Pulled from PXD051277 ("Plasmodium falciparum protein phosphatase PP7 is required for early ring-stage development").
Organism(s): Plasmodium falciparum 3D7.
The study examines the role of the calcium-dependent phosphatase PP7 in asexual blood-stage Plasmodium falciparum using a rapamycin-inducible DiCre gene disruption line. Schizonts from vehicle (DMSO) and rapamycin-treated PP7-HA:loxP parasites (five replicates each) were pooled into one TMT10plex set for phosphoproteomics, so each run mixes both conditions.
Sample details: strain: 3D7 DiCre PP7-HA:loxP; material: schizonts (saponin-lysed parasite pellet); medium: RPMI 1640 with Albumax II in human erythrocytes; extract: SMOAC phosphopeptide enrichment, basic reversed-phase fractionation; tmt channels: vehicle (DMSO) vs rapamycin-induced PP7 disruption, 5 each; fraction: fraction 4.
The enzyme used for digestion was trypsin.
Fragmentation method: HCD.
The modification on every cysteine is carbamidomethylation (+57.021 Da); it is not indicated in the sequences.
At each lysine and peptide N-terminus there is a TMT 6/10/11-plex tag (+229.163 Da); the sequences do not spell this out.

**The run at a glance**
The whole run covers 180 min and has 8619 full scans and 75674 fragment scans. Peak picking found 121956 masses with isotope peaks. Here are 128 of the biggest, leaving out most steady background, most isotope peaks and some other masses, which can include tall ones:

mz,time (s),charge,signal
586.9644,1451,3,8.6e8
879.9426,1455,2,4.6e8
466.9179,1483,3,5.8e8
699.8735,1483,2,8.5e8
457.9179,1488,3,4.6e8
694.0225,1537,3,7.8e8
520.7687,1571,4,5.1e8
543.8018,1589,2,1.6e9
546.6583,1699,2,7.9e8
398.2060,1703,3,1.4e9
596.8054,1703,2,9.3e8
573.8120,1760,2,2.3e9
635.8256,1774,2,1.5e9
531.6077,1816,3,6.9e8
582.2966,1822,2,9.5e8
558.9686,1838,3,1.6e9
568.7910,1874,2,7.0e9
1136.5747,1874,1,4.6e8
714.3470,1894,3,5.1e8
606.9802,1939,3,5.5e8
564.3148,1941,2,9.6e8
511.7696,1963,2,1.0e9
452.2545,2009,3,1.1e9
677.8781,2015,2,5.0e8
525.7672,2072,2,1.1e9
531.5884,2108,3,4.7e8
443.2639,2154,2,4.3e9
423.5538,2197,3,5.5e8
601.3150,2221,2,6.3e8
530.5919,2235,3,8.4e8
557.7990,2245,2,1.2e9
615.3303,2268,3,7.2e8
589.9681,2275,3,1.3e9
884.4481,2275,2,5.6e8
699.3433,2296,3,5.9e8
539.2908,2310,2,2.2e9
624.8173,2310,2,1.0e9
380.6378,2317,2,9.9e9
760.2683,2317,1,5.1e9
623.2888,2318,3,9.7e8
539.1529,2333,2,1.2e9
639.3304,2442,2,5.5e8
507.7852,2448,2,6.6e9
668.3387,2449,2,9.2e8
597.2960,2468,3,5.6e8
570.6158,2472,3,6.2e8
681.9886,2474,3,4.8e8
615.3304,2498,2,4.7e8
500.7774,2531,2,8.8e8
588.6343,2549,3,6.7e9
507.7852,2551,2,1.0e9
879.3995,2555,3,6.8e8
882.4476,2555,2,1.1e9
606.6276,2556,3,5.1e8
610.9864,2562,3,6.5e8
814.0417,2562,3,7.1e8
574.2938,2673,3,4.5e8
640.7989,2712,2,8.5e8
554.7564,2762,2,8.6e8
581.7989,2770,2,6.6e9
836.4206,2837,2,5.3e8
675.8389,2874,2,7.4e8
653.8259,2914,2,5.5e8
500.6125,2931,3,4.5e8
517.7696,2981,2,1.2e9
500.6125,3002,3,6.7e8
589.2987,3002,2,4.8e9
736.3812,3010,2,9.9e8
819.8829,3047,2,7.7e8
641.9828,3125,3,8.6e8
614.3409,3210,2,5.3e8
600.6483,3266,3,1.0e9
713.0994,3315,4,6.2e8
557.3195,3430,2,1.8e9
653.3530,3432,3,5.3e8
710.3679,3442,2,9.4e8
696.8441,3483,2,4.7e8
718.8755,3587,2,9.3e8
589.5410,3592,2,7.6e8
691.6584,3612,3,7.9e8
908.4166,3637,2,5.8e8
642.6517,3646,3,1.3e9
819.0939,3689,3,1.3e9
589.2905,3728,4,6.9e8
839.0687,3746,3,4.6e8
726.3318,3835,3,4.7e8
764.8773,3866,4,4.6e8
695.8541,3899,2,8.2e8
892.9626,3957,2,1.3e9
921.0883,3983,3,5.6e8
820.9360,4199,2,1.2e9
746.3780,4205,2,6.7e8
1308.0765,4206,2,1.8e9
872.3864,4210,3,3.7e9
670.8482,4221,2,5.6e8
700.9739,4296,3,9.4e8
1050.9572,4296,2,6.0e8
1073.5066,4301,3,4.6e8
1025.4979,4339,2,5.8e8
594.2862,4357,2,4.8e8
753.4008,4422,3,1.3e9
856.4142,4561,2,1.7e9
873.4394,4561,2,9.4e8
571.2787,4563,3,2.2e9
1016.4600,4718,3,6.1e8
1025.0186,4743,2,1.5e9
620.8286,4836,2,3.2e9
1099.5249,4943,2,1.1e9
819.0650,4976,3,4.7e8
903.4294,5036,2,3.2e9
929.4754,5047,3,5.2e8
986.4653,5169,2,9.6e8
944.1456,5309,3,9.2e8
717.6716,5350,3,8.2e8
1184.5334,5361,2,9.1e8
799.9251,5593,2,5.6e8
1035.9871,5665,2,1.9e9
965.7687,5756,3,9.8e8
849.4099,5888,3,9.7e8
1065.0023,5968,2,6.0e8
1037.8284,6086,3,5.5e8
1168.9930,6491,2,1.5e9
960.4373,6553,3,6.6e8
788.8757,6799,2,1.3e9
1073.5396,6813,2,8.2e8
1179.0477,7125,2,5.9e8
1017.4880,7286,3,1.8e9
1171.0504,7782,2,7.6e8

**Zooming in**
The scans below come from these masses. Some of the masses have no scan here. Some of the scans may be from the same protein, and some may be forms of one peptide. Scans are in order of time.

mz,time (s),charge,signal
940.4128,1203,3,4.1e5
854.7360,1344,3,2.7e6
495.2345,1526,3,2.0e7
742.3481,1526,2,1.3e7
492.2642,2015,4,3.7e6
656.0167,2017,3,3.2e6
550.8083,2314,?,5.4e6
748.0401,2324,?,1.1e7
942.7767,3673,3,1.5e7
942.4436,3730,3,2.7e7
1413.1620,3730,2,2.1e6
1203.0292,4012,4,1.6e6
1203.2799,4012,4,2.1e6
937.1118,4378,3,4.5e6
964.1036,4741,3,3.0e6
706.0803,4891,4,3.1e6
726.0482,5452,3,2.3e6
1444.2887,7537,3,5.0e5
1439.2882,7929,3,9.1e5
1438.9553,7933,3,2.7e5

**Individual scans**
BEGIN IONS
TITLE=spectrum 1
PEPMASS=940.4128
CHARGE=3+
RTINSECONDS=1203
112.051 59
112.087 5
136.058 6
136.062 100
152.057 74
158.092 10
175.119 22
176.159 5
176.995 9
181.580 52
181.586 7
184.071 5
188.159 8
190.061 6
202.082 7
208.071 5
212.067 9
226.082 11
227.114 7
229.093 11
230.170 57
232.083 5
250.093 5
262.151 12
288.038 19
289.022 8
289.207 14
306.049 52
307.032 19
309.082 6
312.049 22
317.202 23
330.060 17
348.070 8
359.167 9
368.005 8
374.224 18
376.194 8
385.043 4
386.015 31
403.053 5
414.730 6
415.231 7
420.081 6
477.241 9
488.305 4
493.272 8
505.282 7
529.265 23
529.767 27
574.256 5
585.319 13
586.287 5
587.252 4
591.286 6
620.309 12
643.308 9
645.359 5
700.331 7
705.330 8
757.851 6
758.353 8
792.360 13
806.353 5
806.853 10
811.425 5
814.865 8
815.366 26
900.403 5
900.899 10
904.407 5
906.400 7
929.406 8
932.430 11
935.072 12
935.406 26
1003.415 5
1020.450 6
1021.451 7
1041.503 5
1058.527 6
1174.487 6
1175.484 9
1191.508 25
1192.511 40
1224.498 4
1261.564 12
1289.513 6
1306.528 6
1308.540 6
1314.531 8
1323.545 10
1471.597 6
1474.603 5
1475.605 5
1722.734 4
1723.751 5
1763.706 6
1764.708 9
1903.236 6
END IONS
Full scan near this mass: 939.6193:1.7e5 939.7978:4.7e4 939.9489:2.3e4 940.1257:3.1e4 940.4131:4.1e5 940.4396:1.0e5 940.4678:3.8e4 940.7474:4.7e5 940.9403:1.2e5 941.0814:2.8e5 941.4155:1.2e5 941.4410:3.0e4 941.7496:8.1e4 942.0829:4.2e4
Ranking:
1. SGPNSRNDNNNNDGNNNSNNTNSR 99%
Source protein: E3 ubiquitin-protein ligase, putative (PF3D7_1004300, Q8IJZ4)
Ion assignments: 175.119 = y1; 262.151 = y2; 376.194 = y3; 477.241 = y4; 591.286 = y5; 705.330 = y6; 792.360 = y7; 906.400 = y8; 1020.450 = y9; 1191.508 = y11; 1306.528 = y12; 317.202 = b1; 374.224 = b2; 585.319 = b4; 414.730 = b6++; 529.265 = b8++; 586.287 = b9++; 643.308 = b10++; 700.331 = b11++; 814.865 = b13++; 900.403 = b15++; 158.092 = y1-NH3; 359.167 = y3-NH3; 574.256 = y5-NH3; 1003.415 = y9-NH3; 1174.487 = y11-NH3; 587.252 = y11-H2O++; 1289.513 = y12-NH3; 811.425 = b6-NH3; 806.353 = b13-NH3++; 289.207 = a1; 112.087 = imm. R-NH3; 230.170 = cleaved tag; 529.767 = b8++ isotope; 806.853 = b13-NH3++ isotope; 900.899 = b15++ isotope; 1021.451 = y9 isotope

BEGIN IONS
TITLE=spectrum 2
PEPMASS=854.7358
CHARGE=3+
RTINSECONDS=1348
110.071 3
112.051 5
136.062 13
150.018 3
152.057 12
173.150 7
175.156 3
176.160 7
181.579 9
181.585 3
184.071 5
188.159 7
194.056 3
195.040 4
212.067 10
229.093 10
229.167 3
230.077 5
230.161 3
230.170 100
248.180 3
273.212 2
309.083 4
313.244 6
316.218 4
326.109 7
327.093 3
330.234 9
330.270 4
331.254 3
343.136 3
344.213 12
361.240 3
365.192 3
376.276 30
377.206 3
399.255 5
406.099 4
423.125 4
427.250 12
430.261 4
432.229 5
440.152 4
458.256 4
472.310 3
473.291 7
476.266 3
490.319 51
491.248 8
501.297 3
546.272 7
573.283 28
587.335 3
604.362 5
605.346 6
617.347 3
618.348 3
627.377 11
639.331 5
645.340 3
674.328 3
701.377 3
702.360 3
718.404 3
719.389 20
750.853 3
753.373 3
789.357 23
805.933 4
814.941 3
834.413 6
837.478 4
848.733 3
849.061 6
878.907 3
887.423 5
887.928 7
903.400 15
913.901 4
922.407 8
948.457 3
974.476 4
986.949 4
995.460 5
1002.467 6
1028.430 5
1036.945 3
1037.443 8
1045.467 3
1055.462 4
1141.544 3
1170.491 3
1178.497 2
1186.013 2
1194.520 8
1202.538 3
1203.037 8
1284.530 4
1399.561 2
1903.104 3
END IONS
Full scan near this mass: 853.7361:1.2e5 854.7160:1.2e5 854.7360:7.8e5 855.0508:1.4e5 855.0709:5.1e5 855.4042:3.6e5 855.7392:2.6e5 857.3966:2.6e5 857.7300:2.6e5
Ranking:
1. NNDTDNVRNNNNNDNDNK 99%
Source protein: E3 ubiquitin-protein ligase, putative (PF3D7_1004300, Q8IJZ4)
Ion assignments: 376.276 = y1; 490.319 = y2; 605.346 = y3; 719.389 = y4; 834.413 = y5; 948.457 = y6; 887.423 = y13++; 995.460 = y15++; 344.213 = b1; 458.256 = b2; 573.283 = b3; 674.328 = b4; 789.357 = b5; 903.400 = b6; 1002.467 = b7; 750.853 = b11++; 922.407 = b14++; 1036.945 = b16++; 472.310 = y2-H2O; 473.291 = y2-NH3; 587.335 = y3-H2O; 701.377 = y4-H2O; 702.360 = y4-NH3; 1045.467 = y7-NH3; 878.907 = y13-NH3++; 986.949 = y15-NH3++; 1141.544 = b8-NH3; 913.901 = b14-NH3++; 1028.430 = b16-NH3++; 316.218 = a1; 430.261 = a2; 974.476 = a7; 848.733 = parent-H2O+++; 849.061 = parent-NH3+++; 229.093 = int. NN; 230.077 = int. ND; 343.136 = int. NNN; 230.170 = cleaved tag; 887.928 = y13++ isotope

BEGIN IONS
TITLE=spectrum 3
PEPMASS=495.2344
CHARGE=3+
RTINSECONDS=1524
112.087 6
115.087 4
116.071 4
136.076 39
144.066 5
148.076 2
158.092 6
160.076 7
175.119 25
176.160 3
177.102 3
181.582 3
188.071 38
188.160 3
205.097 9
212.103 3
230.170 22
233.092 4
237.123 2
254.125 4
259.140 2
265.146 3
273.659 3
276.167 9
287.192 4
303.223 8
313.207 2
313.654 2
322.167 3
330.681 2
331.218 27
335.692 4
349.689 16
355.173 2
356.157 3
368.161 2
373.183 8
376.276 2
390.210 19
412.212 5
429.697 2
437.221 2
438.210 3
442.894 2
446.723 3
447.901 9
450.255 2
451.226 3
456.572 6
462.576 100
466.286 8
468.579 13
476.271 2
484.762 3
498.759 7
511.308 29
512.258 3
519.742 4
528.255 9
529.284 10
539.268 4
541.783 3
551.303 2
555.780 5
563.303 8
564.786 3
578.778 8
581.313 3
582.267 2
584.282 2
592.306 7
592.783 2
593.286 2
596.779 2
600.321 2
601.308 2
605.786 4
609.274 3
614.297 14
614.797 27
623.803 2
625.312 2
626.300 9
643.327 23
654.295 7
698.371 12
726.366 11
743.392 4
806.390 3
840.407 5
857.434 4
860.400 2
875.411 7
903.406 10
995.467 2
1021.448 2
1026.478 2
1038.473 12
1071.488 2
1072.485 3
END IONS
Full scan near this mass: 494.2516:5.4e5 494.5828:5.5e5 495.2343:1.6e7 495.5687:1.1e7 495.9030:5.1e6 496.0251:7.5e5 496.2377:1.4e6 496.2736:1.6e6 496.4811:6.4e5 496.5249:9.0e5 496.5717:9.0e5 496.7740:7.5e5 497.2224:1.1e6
Ranking:
1. TYS(+79.97)YNRNTR 99%
Source protein: E3 ubiquitin-protein ligase, putative (PF3D7_1004300, Q8IJZ4)
Ion assignments: 175.119 = y1; 276.167 = y2; 390.210 = y3; 273.659 = y4++; 330.681 = y5++; 412.212 = y6++; 331.218 = b1; 158.092 = y1-NH3; 259.140 = y2-NH3; 373.183 = y3-NH3; 529.284 = y4-NH3; 265.146 = y4-NH3++; 643.327 = y5-NH3; 322.167 = y5-NH3++; 806.390 = y6-NH3; 446.723 = y7-H3PO4++; 528.255 = y8-H3PO4++; 476.271 = b2-H2O; 563.303 = b3-H3PO4; 726.366 = b4-H3PO4; 840.407 = b5-H3PO4; 498.759 = b6-H3PO4++; 555.780 = b7-H3PO4++; 303.223 = a1; 466.286 = a2; 462.576 = parent-H3PO4+++; 112.087 = imm. R-NH3; 136.076 = imm. Y; 230.170 = cleaved tag

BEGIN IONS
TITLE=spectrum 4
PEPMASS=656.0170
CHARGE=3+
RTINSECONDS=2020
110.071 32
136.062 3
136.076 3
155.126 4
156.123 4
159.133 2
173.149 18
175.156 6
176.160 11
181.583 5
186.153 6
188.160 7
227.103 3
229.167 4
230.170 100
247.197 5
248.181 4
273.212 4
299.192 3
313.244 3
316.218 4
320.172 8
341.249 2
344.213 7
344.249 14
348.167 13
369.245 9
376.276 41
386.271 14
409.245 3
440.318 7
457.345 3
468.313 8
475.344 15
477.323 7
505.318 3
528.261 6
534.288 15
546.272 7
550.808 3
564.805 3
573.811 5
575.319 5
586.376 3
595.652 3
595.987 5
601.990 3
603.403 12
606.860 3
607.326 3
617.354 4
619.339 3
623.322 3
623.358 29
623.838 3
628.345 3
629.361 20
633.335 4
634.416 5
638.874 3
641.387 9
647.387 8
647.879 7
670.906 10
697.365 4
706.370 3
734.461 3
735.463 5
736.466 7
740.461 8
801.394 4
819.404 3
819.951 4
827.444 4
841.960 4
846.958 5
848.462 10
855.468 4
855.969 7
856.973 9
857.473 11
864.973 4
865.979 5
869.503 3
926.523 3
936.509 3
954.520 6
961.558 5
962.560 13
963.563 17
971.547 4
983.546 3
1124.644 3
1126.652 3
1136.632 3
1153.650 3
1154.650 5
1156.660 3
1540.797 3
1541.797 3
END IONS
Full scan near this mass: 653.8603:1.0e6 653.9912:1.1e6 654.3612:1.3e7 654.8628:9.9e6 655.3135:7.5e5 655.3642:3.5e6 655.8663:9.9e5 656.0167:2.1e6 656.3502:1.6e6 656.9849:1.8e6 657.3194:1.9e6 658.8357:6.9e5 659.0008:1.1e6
Ranking:
1. S(+79.97)NDKNEHQVK 99%
Source protein: E3 ubiquitin-protein ligase, putative (PF3D7_1004300, Q8IJZ4)
Ion assignments: 376.276 = y1; 475.344 = y2; 603.403 = y3; 740.461 = y4; 869.503 = y5; 983.546 = y6; 670.906 = y7++; 586.376 = y3-NH3; 528.261 = b3-H3PO4; 564.805 = b6-H3PO4++; 633.335 = b7-H3PO4++; 697.365 = b8-H3PO4++; 623.358 = parent-H3PO4+++; 110.071 = imm. H; 230.170 = cleaved tag

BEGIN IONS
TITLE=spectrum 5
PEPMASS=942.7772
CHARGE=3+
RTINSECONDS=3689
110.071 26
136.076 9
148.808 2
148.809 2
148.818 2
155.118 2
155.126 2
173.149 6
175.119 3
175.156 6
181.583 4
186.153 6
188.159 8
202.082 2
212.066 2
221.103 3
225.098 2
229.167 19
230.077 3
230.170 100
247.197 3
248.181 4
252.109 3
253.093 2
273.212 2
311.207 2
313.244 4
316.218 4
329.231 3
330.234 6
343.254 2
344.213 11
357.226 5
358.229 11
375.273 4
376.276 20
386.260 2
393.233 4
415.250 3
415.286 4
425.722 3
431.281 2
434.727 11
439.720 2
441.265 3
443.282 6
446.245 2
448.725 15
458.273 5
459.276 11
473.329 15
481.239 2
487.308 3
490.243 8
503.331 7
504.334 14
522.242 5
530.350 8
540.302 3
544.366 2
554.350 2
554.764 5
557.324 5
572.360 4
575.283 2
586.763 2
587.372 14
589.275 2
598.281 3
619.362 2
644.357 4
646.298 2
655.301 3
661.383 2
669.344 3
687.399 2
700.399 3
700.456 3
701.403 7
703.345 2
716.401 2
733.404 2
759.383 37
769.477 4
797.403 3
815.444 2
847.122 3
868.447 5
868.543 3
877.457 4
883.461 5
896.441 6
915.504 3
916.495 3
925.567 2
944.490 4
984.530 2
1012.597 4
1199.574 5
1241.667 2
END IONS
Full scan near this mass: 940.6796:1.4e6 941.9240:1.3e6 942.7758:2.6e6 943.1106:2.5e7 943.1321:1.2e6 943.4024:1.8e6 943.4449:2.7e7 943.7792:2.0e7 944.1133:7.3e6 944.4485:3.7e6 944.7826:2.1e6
Ranking:
1. NVNSDHM(+15.99)ESNINDSGVS(+79.97)LGGPK as its M+1 isotope 95%
Source protein: E3 ubiquitin-protein ligase, putative (PF3D7_1004300, Q8IJZ4)
Ion assignments: 376.276 = y1; 473.329 = y2; 530.350 = y3; 587.372 = y4; 700.456 = y5; 344.213 = b1; 443.282 = b2; 557.324 = b3; 644.357 = b4; 759.383 = b5; 896.441 = b6; 448.725 = b6++; 522.242 = b7++; 586.763 = b8++; 769.477 = y6-H3PO4; 425.722 = y6-NH3++; 868.543 = y7-H3PO4; 925.567 = y8-H3PO4; 1012.597 = y9-H3PO4; 1241.667 = y11-H3PO4; 540.302 = b3-NH3; 439.720 = b6-H2O++; 316.218 = a1; 415.286 = a2; 868.447 = a6; 110.071 = imm. H; 230.170 = cleaved tag

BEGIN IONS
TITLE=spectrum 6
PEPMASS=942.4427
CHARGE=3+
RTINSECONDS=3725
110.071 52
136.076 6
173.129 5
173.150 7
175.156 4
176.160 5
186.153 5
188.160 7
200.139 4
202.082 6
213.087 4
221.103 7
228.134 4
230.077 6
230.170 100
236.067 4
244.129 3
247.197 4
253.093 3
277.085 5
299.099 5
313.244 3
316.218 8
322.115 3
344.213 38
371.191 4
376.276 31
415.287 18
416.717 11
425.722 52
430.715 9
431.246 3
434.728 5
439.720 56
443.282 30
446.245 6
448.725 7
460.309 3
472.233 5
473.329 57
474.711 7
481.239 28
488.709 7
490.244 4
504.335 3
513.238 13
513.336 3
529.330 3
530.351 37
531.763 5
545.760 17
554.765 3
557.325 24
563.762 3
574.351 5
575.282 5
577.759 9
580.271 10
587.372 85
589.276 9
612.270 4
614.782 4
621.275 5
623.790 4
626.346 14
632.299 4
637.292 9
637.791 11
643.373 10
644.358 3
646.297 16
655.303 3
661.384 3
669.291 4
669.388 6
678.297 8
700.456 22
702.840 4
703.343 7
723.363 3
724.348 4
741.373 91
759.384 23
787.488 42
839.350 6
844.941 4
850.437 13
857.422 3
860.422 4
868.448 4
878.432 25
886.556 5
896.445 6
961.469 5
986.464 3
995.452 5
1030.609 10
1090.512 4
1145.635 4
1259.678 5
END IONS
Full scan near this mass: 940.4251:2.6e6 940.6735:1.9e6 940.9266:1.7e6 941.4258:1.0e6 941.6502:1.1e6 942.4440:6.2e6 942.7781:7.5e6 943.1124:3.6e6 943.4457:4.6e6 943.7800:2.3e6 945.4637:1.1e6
Ranking:
1. NVNS(+79.97)DHM(+15.99)ESNINDSGVSLGGPK 98%
Source protein: E3 ubiquitin-protein ligase, putative (PF3D7_1004300, Q8IJZ4)
Ion assignments: 376.276 = y1; 473.329 = y2; 530.351 = y3; 587.372 = y4; 700.456 = y5; 787.488 = y6; 886.556 = y7; 1030.609 = y9; 1145.635 = y10; 1259.678 = y11; 344.213 = b1; 443.282 = b2; 557.325 = b3; 839.350 = b5; 488.709 = b6++; 626.346 = b4-H3PO4; 741.373 = b5-H3PO4; 878.432 = b6-H3PO4; 439.720 = b6-H3PO4++; 513.238 = b7-H3PO4++; 577.759 = b8-H3PO4++; 621.275 = b9-H3PO4++; 678.297 = b10-H3PO4++; 316.218 = a1; 415.287 = a2; 529.330 = a3; 200.139 = int. NI-CO; 202.082 = int. SN; 228.134 = int. NI; 230.077 = int. ND; 244.129 = int. SGV; 253.093 = int. DH; 277.085 = int. M(+15.99)E; 110.071 = imm. H; 230.170 = cleaved tag

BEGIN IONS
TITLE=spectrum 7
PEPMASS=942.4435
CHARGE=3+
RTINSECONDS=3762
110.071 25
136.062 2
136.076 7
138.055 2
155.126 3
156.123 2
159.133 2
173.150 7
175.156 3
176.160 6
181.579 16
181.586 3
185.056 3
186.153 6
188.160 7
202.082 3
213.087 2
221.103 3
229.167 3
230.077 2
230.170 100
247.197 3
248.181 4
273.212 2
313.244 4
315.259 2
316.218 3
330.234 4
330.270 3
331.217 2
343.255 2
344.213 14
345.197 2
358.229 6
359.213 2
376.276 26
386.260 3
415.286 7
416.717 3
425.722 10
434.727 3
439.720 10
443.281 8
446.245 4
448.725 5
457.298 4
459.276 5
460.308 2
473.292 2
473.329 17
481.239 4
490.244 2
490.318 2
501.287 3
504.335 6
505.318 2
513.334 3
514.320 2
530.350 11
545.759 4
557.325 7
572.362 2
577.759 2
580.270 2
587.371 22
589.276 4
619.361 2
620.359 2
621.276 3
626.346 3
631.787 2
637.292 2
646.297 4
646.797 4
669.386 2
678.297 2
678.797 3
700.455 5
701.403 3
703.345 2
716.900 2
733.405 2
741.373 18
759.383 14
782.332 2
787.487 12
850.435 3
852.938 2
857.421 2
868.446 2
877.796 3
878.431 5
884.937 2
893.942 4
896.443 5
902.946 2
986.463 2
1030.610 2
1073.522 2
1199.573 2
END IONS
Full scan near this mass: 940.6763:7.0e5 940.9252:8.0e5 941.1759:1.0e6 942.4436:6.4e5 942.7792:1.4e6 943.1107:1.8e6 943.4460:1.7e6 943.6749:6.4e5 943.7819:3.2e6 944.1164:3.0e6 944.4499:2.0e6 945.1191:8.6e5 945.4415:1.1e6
The same precursor as scan 6. A modification may sit on another residue here, which would move the fragments between the two sites. The peaks in common include that scan's b3, y1, y2, y3, y4, y5, y6 and y9.
Ranking:
1. NVNSDHM(+15.99)ES(+79.97)NINDSGVSLGGPK 95%
Source protein: E3 ubiquitin-protein ligase, putative (PF3D7_1004300, Q8IJZ4)
Ion assignments: 376.276 = y1; 473.329 = y2; 530.350 = y3; 587.371 = y4; 700.455 = y5; 787.487 = y6; 1030.610 = y9; 344.213 = b1; 443.281 = b2; 557.325 = b3; 759.383 = b5; 896.443 = b6; 448.725 = b6++; 626.346 = b4-H2O; 741.373 = b5-H2O; 878.431 = b6-H2O; 439.720 = b6-H2O++; 577.759 = b8-H2O++; 621.276 = b9-H3PO4++; 678.297 = b10-H3PO4++; 316.218 = a1; 415.286 = a2; 868.446 = a6; 110.071 = imm. H; 230.170 = cleaved tag; 678.797 = b10-H3PO4++ isotope

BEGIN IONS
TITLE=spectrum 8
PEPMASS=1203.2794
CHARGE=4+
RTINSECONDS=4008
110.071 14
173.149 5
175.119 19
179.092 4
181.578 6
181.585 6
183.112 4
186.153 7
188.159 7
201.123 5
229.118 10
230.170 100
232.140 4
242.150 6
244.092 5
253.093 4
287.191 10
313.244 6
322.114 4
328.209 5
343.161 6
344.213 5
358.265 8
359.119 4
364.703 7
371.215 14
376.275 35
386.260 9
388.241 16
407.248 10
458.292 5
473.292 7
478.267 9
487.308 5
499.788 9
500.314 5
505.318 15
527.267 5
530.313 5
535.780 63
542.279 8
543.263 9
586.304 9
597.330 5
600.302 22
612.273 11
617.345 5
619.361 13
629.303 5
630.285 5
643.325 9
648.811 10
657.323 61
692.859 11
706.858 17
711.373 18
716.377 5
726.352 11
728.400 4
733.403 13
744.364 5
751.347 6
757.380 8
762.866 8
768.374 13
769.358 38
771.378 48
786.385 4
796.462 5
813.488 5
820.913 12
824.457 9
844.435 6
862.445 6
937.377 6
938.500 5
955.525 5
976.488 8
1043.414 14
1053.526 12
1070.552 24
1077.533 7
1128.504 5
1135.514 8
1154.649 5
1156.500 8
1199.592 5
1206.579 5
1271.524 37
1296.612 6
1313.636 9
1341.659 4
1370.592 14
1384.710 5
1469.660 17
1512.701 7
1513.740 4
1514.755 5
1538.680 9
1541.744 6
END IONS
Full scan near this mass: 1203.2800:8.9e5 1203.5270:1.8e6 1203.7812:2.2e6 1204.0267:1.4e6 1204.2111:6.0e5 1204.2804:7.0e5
Ranking:
1. NRNNINDENVEVIQVEETRS(+79.97)DYNES(+79.97)HDETNENNEK as its M+1 isotope 25%
2. NRNNINDENVEVIQVEET(+79.97)RS(+79.97)DYNESHDETNENNEK as its M+1 isotope 20%
3. NRNNINDENVEVIQVEETRS(+79.97)DY(+79.97)NESHDETNENNEK as its M+1 isotope 15%
4. NRNNINDENVEVIQVEETRSDY(+79.97)NES(+79.97)HDETNENNEK as its M+1 isotope 10%
Source protein: E3 ubiquitin-protein ligase, putative (PF3D7_1004300, Q8IJZ4), if the peptide is right
Ion assignments for the leading candidate: 376.275 = y1; 505.318 = y2; 619.361 = y3; 733.403 = y4; 862.445 = y5; 976.488 = y6; 1077.533 = y7; 1206.579 = y8; 344.213 = b1; 500.314 = b2; 728.400 = b4; 364.703 = b4++; 955.525 = b6; 478.267 = b6++; 1070.552 = b7; 535.780 = b7++; 1199.592 = b8; 600.302 = b8++; 1313.636 = b9; 657.323 = b9++; 706.858 = b10++; 1541.744 = b11; 771.378 = b11++; 820.913 = b12++; 358.265 = y1-H2O; 487.308 = y2-H2O; 716.377 = y4-NH3; 844.435 = y5-H2O; 242.150 = b2-NH3++; 597.330 = b3-NH3; 711.373 = b4-NH3; 824.457 = b5-NH3; 938.500 = b6-NH3; 1053.526 = b7-NH3; 527.267 = b7-NH3++; 1296.612 = b9-NH3; 648.811 = b9-NH3++; 762.866 = b11-NH3++; 201.123 = int. VE-CO; 229.118 = int. VE; 244.092 = int. EN; 253.093 = int. HD; 343.161 = int. IND; 359.119 = int. NDE; 110.071 = imm. H; 230.170 = cleaved tag

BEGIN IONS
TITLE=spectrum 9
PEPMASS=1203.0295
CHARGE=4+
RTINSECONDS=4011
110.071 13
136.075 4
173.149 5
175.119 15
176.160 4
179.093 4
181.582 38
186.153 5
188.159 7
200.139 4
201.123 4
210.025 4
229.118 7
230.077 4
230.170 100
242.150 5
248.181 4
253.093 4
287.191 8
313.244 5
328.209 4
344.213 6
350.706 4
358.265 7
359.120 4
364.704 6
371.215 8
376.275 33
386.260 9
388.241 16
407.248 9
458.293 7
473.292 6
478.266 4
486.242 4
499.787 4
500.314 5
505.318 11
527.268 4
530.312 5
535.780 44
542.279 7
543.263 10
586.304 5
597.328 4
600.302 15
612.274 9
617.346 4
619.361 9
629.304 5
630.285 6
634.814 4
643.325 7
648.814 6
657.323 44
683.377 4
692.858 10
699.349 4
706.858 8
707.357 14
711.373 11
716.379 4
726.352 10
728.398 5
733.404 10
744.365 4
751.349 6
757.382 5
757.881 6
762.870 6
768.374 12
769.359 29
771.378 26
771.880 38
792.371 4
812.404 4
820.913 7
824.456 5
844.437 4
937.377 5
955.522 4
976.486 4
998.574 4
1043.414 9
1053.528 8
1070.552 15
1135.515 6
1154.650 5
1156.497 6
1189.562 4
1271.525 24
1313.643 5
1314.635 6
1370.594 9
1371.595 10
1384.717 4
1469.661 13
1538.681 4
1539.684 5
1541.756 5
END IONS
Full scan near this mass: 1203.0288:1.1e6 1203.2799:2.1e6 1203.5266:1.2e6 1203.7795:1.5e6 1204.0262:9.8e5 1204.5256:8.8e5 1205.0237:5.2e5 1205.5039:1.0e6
Ranking:
1. NRNNINDENVEVIQVEETRS(+79.97)DYNES(+79.97)HDETNENNEK 15%
2. NRNNINDENVEVIQVEET(+79.97)RS(+79.97)DYNESHDETNENNEK 15%
3. NRNNINDENVEVIQVEETRS(+79.97)DY(+79.97)NESHDETNENNEK 10%
4. NRNNINDENVEVIQVEETRSDY(+79.97)NES(+79.97)HDETNENNEK 10%
Source protein: E3 ubiquitin-protein ligase, putative (PF3D7_1004300, Q8IJZ4), if the peptide is right
Ion assignments for the leading candidate: 376.275 = y1; 505.318 = y2; 619.361 = y3; 733.404 = y4; 976.486 = y6; 344.213 = b1; 500.314 = b2; 728.398 = b4; 364.704 = b4++; 955.522 = b6; 478.266 = b6++; 1070.552 = b7; 535.780 = b7++; 600.302 = b8++; 1313.643 = b9; 657.323 = b9++; 706.858 = b10++; 1541.756 = b11; 771.378 = b11++; 820.913 = b12++; 358.265 = y1-H2O; 716.379 = y4-NH3; 844.437 = y5-H2O; 1189.562 = y8-NH3; 242.150 = b2-NH3++; 597.328 = b3-NH3; 711.373 = b4-NH3; 824.456 = b5-NH3; 1053.528 = b7-NH3; 527.268 = b7-NH3++; 648.814 = b9-NH3++; 762.870 = b11-NH3++; 812.404 = b12-NH3++; 359.120 = int. NDE; 110.071 = imm. H; 136.075 = imm. Y; 230.170 = cleaved tag; 771.880 = b11++ isotope; 1314.635 = b9 isotope

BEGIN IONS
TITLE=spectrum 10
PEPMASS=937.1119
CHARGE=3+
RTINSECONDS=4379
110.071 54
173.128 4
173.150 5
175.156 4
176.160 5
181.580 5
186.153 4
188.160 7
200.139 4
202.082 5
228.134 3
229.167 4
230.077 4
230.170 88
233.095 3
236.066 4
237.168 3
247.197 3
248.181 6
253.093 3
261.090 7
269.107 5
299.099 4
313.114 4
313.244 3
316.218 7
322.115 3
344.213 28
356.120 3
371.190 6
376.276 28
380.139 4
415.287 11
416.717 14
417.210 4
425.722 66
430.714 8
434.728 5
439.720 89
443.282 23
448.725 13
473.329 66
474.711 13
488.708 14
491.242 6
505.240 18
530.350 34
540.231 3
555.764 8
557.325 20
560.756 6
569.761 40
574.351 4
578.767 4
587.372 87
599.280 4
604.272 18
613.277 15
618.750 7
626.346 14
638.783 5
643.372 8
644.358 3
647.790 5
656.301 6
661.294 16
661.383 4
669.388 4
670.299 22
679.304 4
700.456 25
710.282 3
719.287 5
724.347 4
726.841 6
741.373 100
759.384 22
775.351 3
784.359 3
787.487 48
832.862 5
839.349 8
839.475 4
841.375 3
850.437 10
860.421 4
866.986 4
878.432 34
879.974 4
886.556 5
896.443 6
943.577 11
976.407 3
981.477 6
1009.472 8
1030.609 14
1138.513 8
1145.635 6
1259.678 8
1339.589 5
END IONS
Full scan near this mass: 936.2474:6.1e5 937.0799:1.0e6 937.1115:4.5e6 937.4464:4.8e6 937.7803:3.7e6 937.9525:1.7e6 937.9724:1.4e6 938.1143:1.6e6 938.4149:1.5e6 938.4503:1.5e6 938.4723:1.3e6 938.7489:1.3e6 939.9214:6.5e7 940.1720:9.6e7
Relative to scan 6, this peptide measures about 15.99 Da lighter. The peaks in common include that scan's y3, y4, y5, y6, y7, y9, y10 and y11.
Ranking:
1. NVNS(+79.97)DHMESNINDSGVSLGGPK 99%
Source protein: E3 ubiquitin-protein ligase, putative (PF3D7_1004300, Q8IJZ4)
Ion assignments: 376.276 = y1; 473.329 = y2; 237.168 = y2++; 530.350 = y3; 587.372 = y4; 700.456 = y5; 787.487 = y6; 886.556 = y7; 943.577 = y8; 1030.609 = y9; 1145.635 = y10; 1259.678 = y11; 344.213 = b1; 443.282 = b2; 557.325 = b3; 839.349 = b5; 976.407 = b6; 488.708 = b6++; 618.750 = b8++; 719.287 = b10++; 626.346 = b4-H3PO4; 741.373 = b5-H3PO4; 878.432 = b6-H3PO4; 439.720 = b6-H3PO4++; 1009.472 = b7-H3PO4; 505.240 = b7-H3PO4++; 1138.513 = b8-H3PO4; 569.761 = b8-H3PO4++; 613.277 = b9-H3PO4++; 1339.589 = b10-H3PO4; 670.299 = b10-H3PO4++; 710.282 = b10-H2O++; 726.841 = b11-H3PO4++; 841.375 = b13-H3PO4++; 316.218 = a1; 415.287 = a2; 200.139 = int. NI-CO; 202.082 = int. SN; 228.134 = int. NI; 230.077 = int. ND; 233.095 = int. ME-CO; 253.093 = int. DH; 261.090 = int. ME; 269.107 = int. HM; 110.071 = imm. H; 230.170 = cleaved tag

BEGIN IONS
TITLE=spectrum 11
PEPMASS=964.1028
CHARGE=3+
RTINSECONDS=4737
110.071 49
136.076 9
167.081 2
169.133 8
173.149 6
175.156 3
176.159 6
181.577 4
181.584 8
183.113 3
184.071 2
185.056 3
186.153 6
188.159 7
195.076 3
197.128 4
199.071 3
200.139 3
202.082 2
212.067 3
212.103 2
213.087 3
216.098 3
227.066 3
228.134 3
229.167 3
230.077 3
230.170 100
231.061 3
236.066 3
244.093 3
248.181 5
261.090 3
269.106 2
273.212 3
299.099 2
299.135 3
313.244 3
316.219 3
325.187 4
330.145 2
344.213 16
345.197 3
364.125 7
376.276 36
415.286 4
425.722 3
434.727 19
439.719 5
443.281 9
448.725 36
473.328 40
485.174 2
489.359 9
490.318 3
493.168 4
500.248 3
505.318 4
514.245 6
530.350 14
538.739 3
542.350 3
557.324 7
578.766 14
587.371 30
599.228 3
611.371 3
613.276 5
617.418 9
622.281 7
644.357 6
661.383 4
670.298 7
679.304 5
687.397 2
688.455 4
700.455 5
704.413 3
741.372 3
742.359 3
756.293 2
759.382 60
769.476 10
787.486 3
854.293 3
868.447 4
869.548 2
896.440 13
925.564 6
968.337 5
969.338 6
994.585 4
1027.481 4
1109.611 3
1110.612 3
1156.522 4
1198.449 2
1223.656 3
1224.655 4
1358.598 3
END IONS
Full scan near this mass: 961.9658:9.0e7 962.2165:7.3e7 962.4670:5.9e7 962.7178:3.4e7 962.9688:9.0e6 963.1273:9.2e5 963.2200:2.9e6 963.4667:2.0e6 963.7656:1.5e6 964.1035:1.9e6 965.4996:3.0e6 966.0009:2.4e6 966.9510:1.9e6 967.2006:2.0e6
Ranking:
1. NVNSDHMESNINDS(+79.97)GVS(+79.97)LGGPK as its M+1 isotope 45%
2. NVNSDHMES(+79.97)NINDSGVS(+79.97)LGGPK as its M+1 isotope 30%
3. NVNSDHMES(+79.97)NINDS(+79.97)GVSLGGPK as its M+1 isotope 20%
Source protein: E3 ubiquitin-protein ligase, putative (PF3D7_1004300, Q8IJZ4)
Ion assignments for the leading candidate: 376.276 = y1; 473.328 = y2; 530.350 = y3; 587.371 = y4; 700.455 = y5; 344.213 = b1; 443.281 = b2; 557.324 = b3; 644.357 = b4; 759.382 = b5; 896.440 = b6; 448.725 = b6++; 1027.481 = b7; 514.245 = b7++; 1156.522 = b8; 578.766 = b8++; 622.281 = b9++; 679.304 = b10++; 769.476 = y6-H3PO4; 425.722 = y6-NH3++; 925.564 = y8-H3PO4; 741.372 = b5-H2O; 742.359 = b5-NH3; 439.719 = b6-H2O++; 613.276 = b9-H2O++; 670.298 = b10-H2O++; 316.219 = a1; 415.286 = a2; 868.447 = a6; 184.071 = int. NS-H2O; 200.139 = int. NI-CO; 202.082 = int. NS; 212.103 = int. GGP; 228.134 = int. NI; 230.077 = int. ND; 261.090 = int. ME; 269.106 = int. HM; 325.187 = int. LGGP; 110.071 = imm. H; 230.170 = cleaved tag

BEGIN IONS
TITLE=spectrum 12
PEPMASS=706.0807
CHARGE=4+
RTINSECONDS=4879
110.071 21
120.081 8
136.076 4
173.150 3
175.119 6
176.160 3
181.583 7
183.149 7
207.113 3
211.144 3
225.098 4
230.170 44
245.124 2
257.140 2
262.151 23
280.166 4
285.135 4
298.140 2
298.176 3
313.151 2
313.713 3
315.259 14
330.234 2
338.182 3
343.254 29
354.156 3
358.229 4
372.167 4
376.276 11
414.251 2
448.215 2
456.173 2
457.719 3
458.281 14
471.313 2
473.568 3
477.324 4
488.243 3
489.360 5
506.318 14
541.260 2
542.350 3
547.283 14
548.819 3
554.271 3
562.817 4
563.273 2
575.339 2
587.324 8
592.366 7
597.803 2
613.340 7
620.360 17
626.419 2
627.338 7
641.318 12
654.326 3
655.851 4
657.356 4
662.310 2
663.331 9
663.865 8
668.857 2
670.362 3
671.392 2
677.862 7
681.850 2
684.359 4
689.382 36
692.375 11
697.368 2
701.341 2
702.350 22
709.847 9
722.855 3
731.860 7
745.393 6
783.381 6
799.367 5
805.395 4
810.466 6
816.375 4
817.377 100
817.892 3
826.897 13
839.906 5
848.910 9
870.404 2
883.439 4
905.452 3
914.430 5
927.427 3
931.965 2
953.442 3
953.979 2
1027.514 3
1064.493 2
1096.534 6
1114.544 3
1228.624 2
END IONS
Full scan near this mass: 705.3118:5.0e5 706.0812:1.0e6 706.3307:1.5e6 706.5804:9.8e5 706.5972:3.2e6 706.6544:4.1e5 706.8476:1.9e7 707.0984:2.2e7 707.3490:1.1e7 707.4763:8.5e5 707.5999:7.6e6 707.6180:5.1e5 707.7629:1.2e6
Ranking:
1. IDEDDPLSFHSLHTS(+79.97)RDVGESR 60%
2. IDEDDPLSFHSLHT(+79.97)SRDVGESR 35%
3. IDEDDPLSFHS(+79.97)LHTSRDVGESR 5%
Source protein: E3 ubiquitin-protein ligase, putative (PF3D7_1004300, Q8IJZ4)
Ion assignments for the leading candidate: 175.119 = y1; 262.151 = y2; 448.215 = y4; 547.283 = y5; 662.310 = y6; 343.254 = b1; 458.281 = b2; 587.324 = b3; 702.350 = b4; 817.377 = b5; 914.430 = b6; 1027.514 = b7; 1114.544 = b8; 245.124 = y2-NH3; 563.273 = y10-H3PO4++; 663.331 = y12-H3PO4++; 731.860 = y13-H3PO4++; 805.395 = y14-H3PO4++; 848.910 = y15-H3PO4++; 905.452 = y16-H3PO4++; 953.979 = y17-H3PO4++; 799.367 = b5-H2O; 1096.534 = b8-H2O; 315.259 = a1; 183.149 = int. PL-CO; 211.144 = int. PL; 225.098 = int. HS; 257.140 = int. FH-CO; 280.166 = int. PLS-H2O; 285.135 = int. FH; 298.176 = int. PLS; 338.182 = int. HSL; 354.156 = int. SFH-H2O; 372.167 = int. SFH; 110.071 = imm. H; 120.081 = imm. F; 230.170 = cleaved tag

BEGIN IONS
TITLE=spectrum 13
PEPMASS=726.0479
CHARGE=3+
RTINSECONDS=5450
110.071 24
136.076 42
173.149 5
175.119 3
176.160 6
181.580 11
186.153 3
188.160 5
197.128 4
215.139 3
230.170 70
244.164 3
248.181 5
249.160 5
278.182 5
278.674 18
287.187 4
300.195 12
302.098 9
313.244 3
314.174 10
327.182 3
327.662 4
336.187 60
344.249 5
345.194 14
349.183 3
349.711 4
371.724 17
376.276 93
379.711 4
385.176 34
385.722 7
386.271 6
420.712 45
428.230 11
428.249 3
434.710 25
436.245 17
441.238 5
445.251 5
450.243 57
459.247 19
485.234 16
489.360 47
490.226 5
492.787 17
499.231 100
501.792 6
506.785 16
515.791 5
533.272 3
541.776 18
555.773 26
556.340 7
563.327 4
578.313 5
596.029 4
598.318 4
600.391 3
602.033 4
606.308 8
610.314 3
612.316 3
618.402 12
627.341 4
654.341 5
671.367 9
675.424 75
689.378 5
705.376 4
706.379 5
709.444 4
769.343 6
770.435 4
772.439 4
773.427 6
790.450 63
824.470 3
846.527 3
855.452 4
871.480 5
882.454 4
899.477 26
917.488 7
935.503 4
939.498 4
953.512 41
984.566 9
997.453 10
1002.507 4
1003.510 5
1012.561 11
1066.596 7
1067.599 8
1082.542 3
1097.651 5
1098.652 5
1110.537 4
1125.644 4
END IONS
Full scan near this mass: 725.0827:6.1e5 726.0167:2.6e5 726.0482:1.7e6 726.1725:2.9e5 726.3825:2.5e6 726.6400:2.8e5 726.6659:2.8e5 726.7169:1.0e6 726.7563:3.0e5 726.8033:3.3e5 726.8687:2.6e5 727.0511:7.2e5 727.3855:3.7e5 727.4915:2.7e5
Ranking:
1. RTS(+79.97)DVEIIYN(+0.98)GEIK 90%
Source protein: E3 ubiquitin-protein ligase, putative (PF3D7_1004300, Q8IJZ4)
Ion assignments: 376.276 = y1; 489.360 = y2; 618.402 = y3; 675.424 = y4; 790.450 = y5; 953.512 = y6; 1066.596 = y7; 386.271 = b1; 244.164 = b2++; 327.662 = b3++; 769.343 = b4; 385.176 = b4++; 434.710 = b5++; 997.453 = b6; 499.231 = b6++; 1110.537 = b7; 555.773 = b7++; 612.316 = b8++; 600.391 = y3-H2O; 772.439 = y5-H2O; 773.427 = y5-NH3; 935.503 = y6-H2O; 556.340 = b3-H3PO4; 278.674 = b3-H3PO4++; 671.367 = b4-H3PO4; 336.187 = b4-H3PO4++; 770.435 = b5-H3PO4; 385.722 = b5-H3PO4++; 899.477 = b6-H3PO4; 450.243 = b6-H3PO4++; 490.226 = b6-H2O++; 1012.561 = b7-H3PO4; 506.785 = b7-H3PO4++; 1125.644 = b8-H3PO4; 563.327 = b8-H3PO4++; 1082.542 = a7; 302.098 = int. N(+0.98)GE; 136.076 = imm. Y; 230.170 = cleaved tag; 1067.599 = y7 isotope

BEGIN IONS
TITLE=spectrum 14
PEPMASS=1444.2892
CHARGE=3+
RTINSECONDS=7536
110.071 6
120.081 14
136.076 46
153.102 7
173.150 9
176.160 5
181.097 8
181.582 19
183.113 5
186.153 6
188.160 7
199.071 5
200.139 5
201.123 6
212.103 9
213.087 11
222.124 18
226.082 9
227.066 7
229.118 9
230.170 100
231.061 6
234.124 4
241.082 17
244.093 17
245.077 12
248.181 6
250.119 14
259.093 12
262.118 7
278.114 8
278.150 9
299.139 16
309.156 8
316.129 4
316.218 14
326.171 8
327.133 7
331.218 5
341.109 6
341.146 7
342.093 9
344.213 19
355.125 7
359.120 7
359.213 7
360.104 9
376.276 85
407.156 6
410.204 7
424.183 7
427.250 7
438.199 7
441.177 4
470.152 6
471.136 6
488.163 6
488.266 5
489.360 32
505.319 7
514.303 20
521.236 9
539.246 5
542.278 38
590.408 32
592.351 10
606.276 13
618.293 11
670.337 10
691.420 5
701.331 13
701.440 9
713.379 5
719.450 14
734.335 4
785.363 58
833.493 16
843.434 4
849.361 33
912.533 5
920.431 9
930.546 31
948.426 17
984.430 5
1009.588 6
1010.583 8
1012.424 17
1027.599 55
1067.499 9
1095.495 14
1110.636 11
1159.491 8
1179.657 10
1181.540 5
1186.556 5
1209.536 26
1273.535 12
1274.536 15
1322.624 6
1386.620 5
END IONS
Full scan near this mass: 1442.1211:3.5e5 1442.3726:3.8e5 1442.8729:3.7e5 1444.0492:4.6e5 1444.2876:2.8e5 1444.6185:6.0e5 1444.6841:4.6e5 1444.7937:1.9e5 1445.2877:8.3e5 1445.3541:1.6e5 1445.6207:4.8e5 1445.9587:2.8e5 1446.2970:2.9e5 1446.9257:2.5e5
Ranking:
1. NM(+15.99)DQDYFNIQDDEVEEENYYYCT(+79.97)PPNETIK 95%
Source protein: E3 ubiquitin-protein ligase, putative (PF3D7_1004300, Q8IJZ4)
Ion assignments: 376.276 = y1; 489.360 = y2; 590.408 = y3; 719.450 = y4; 833.493 = y5; 930.546 = y6; 1027.599 = y7; 514.303 = y7++; 344.213 = b1; 606.276 = b3; 734.335 = b4; 849.361 = b5; 1012.424 = b6; 1159.491 = b7; 1273.535 = b8; 1386.620 = b9; 701.440 = y4-H2O; 912.533 = y6-H2O; 1009.588 = y7-H2O; 1110.636 = y8-H3PO4; 427.250 = b2-CH4SO; 542.278 = b3-CH4SO; 670.337 = b4-CH4SO; 785.363 = b5-CH4SO; 948.426 = b6-CH4SO; 1095.495 = b7-CH4SO; 1209.536 = b8-CH4SO; 1322.624 = b9-CH4SO; 316.218 = a1; 984.430 = a6; 309.156 = int. PPN; 341.146 = int. PNE; 342.093 = int. DDE-H2O; 359.120 = int. DQD; 360.104 = int. DDE; 407.156 = int. QDY; 438.199 = int. PPNE; 441.177 = int. NYY; 488.163 = int. QDDE; 539.246 = int. PPNET; 120.081 = imm. F; 136.076 = imm. Y; 230.170 = cleaved tag; 1274.536 = b8 isotope

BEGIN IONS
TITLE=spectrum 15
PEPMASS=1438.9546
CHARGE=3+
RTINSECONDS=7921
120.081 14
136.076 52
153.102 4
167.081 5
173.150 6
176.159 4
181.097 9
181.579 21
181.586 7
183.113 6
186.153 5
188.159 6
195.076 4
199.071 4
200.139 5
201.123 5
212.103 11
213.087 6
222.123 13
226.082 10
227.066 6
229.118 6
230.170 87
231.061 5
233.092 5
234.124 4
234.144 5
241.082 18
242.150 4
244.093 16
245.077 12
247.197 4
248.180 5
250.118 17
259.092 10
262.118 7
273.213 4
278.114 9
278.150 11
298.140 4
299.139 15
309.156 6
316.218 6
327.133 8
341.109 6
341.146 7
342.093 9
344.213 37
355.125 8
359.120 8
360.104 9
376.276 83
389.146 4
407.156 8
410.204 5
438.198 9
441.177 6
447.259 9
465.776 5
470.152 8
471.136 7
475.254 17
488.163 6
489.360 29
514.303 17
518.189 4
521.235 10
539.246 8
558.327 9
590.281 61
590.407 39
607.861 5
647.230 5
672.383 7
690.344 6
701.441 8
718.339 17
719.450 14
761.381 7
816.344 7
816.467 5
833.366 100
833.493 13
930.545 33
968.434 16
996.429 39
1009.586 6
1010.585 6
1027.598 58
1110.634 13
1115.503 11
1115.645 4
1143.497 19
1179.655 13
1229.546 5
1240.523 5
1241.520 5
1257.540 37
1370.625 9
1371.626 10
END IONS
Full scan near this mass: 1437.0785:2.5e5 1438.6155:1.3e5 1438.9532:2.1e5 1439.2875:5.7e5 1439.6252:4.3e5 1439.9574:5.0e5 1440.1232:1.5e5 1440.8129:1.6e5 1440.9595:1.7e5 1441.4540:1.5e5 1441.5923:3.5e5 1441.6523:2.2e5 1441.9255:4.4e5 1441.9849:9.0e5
Against scan 14, this peptide measures about 16.00 Da lighter. Shared peaks include scan 14's y1, y2, y3, y4, y5, y6, y7 and y7++. Moved by the same mass: scan 14's b3 to 590.281, b4 to 718.339, b5 to 833.366, b6 to 996.429, b7 to 1143.497.
Ranking:
1. NMDQDYFNIQDDEVEEENYYYCT(+79.97)PPNETIK 98%
Source protein: E3 ubiquitin-protein ligase, putative (PF3D7_1004300, Q8IJZ4)
Ion assignments: 376.276 = y1; 489.360 = y2; 590.407 = y3; 719.450 = y4; 833.493 = y5; 930.545 = y6; 465.776 = y6++; 1027.598 = y7; 514.303 = y7++; 1229.546 = y17++; 344.213 = b1; 475.254 = b2; 590.281 = b3; 718.339 = b4; 833.366 = b5; 996.429 = b6; 1143.497 = b7; 1257.540 = b8; 1370.625 = b9; 701.441 = y4-H2O; 816.467 = y5-NH3; 1009.586 = y7-H2O; 1110.634 = y8-H3PO4; 816.344 = b5-NH3; 1240.523 = b8-NH3; 316.218 = a1; 447.259 = a2; 690.344 = a4; 968.434 = a6; 1115.503 = a7; 201.123 = int. EV-CO; 212.103 = int. PN; 227.066 = int. DE-H2O; 229.118 = int. EV; 231.061 = int. DD; 234.124 = int. FN-CO; 241.082 = int. EE-H2O; 242.150 = int. IQ; 244.093 = int. DQ; 245.077 = int. DE; 250.118 = int. NY-CO; 259.092 = int. EE; 262.118 = int. FN; 278.114 = int. NY; 299.139 = int. YY-CO; 309.156 = int. PPN; 327.133 = int. YY; 341.146 = int. PNE; 342.093 = int. DDE-H2O; 359.120 = int. DQD; 360.104 = int. DDE; 407.156 = int. QDY; 438.198 = int. PPNE; 441.177 = int. NYY; 488.163 = int. QDDE; 539.246 = int. PPNET; 120.081 = imm. F; 136.076 = imm. Y; 230.170 = cleaved tag; 1010.585 = y7-H2O isotope; 1241.520 = b8-NH3 isotope; 1371.626 = b9 isotope

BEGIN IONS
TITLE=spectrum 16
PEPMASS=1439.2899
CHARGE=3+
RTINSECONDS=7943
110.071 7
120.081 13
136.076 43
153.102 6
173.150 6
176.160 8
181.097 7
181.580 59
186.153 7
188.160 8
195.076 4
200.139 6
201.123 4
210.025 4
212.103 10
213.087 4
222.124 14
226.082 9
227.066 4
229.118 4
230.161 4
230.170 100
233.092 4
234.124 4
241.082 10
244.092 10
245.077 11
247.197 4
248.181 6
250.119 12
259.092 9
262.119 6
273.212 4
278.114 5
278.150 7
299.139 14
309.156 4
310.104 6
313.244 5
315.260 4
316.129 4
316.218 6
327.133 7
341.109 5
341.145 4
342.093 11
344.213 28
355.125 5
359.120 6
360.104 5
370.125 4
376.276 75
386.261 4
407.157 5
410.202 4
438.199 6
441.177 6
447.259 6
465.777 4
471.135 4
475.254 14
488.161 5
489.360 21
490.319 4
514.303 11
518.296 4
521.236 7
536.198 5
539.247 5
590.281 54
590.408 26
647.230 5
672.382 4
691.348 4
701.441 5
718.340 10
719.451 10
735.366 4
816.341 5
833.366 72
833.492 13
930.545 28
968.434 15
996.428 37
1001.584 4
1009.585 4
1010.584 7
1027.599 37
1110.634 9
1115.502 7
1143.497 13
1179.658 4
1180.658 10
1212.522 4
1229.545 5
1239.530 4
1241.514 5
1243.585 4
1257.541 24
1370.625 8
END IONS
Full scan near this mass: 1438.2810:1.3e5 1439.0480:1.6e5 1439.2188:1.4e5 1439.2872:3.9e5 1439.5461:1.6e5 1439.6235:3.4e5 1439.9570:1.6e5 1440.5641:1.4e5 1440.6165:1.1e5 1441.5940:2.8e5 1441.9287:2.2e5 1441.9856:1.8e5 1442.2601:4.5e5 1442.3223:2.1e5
Ranking:
1. NMDQDYFNIQDDEVEEENYYYCT(+79.97)PPNETIK as its M+1 isotope 95%
Source protein: E3 ubiquitin-protein ligase, putative (PF3D7_1004300, Q8IJZ4)
Ion assignments: 376.276 = y1; 489.360 = y2; 590.408 = y3; 719.451 = y4; 833.492 = y5; 930.545 = y6; 465.777 = y6++; 1027.599 = y7; 514.303 = y7++; 1229.545 = y17++; 344.213 = b1; 475.254 = b2; 590.281 = b3; 718.340 = b4; 833.366 = b5; 996.428 = b6; 1143.497 = b7; 1257.541 = b8; 1370.625 = b9; 701.441 = y4-H2O; 1009.585 = y7-H2O; 1110.634 = y8-H3PO4; 816.341 = b5-NH3; 1239.530 = b8-H2O; 316.218 = a1; 447.259 = a2; 968.434 = a6; 1115.502 = a7; 201.123 = int. EV-CO; 212.103 = int. PN; 227.066 = int. DE-H2O; 229.118 = int. EV; 234.124 = int. FN-CO; 241.082 = int. EE-H2O; 244.092 = int. DQ; 245.077 = int. DE; 250.119 = int. NY-CO; 259.092 = int. EE; 262.119 = int. FN; 278.114 = int. NY; 299.139 = int. YY-CO; 309.156 = int. PPN; 327.133 = int. YY; 341.145 = int. PNE; 342.093 = int. DDE-H2O; 359.120 = int. DQD; 360.104 = int. DDE; 407.157 = int. QDY; 438.199 = int. PPNE; 441.177 = int. NYY; 488.161 = int. QDDE; 536.198 = int. EENY; 539.247 = int. PPNET; 120.081 = imm. F; 136.076 = imm. Y; 230.170 = cleaved tag; 1010.584 = y7-H2O isotope

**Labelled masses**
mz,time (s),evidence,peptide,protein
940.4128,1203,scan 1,SGPNSRNDNNNNDGNNNSNNTNSR,"E3 ubiquitin-protein ligase, putative (Q8IJZ4)"
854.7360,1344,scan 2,NNDTDNVRNNNNNDNDNK,"E3 ubiquitin-protein ligase, putative (Q8IJZ4)"
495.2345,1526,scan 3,TYS(+79.97)YNRNTR,"E3 ubiquitin-protein ligase, putative (Q8IJZ4)"
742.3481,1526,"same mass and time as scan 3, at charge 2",TYS(+79.97)YNRNTR,"E3 ubiquitin-protein ligase, putative (Q8IJZ4)"
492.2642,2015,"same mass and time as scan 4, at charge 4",S(+79.97)NDKNEHQVK,"E3 ubiquitin-protein ligase, putative (Q8IJZ4)"
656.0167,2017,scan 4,S(+79.97)NDKNEHQVK,"E3 ubiquitin-protein ligase, putative (Q8IJZ4)"
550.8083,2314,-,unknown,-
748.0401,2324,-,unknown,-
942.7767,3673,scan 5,NVNSDHM(+15.99)ESNINDSGVS(+79.97)LGGPK as its M+1 isotope,"E3 ubiquitin-protein ligase, putative (Q8IJZ4)"
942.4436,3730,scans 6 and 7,NVNS(+79.97)DHM(+15.99)ESNINDSGVSLGGPK,"E3 ubiquitin-protein ligase, putative (Q8IJZ4)"
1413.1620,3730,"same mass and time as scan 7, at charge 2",NVNSDHM(+15.99)ES(+79.97)NINDSGVSLGGPK,"E3 ubiquitin-protein ligase, putative (Q8IJZ4)"
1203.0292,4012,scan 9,NRNNINDENVEVIQVEETRS(+79.97)DYNES(+79.97)HDETNENNEK (only a guess),"E3 ubiquitin-protein ligase, putative (Q8IJZ4), if the peptide is right"
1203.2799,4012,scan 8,NRNNINDENVEVIQVEETRS(+79.97)DYNES(+79.97)HDETNENNEK as its M+1 isotope (only a guess),"E3 ubiquitin-protein ligase, putative (Q8IJZ4), if the peptide is right"
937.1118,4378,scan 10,NVNS(+79.97)DHMESNINDSGVSLGGPK,"E3 ubiquitin-protein ligase, putative (Q8IJZ4)"
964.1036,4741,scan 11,NVNSDHMESNINDS(+79.97)GVS(+79.97)LGGPK as its M+1 isotope (site uncertain),"E3 ubiquitin-protein ligase, putative (Q8IJZ4)"
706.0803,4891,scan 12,IDEDDPLSFHSLHTS(+79.97)RDVGESR (site uncertain),"E3 ubiquitin-protein ligase, putative (Q8IJZ4)"
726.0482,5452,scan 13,RTS(+79.97)DVEIIYN(+0.98)GEIK,"E3 ubiquitin-protein ligase, putative (Q8IJZ4)"
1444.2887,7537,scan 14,NM(+15.99)DQDYFNIQDDEVEEENYYYCT(+79.97)PPNETIK,"E3 ubiquitin-protein ligase, putative (Q8IJZ4)"
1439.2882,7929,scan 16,NMDQDYFNIQDDEVEEENYYYCT(+79.97)PPNETIK as its M+1 isotope,"E3 ubiquitin-protein ligase, putative (Q8IJZ4)"
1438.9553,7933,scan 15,NMDQDYFNIQDDEVEEENYYYCT(+79.97)PPNETIK,"E3 ubiquitin-protein ligase, putative (Q8IJZ4)"

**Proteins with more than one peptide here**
- Scans 1, 2, 3, 4, 5, 6, 7, 10, 11, 12, 13, 14, 15 and 16: 8 peptides of E3 ubiquitin-protein ligase, putative (PF3D7_1004300, Q8IJZ4). These scans cover residues 19-32, 45-90, 268-276, 729-758, 766-783, 902-923 and 927-936 of its 1130 residues. Scans 8 and 9 may belong here too.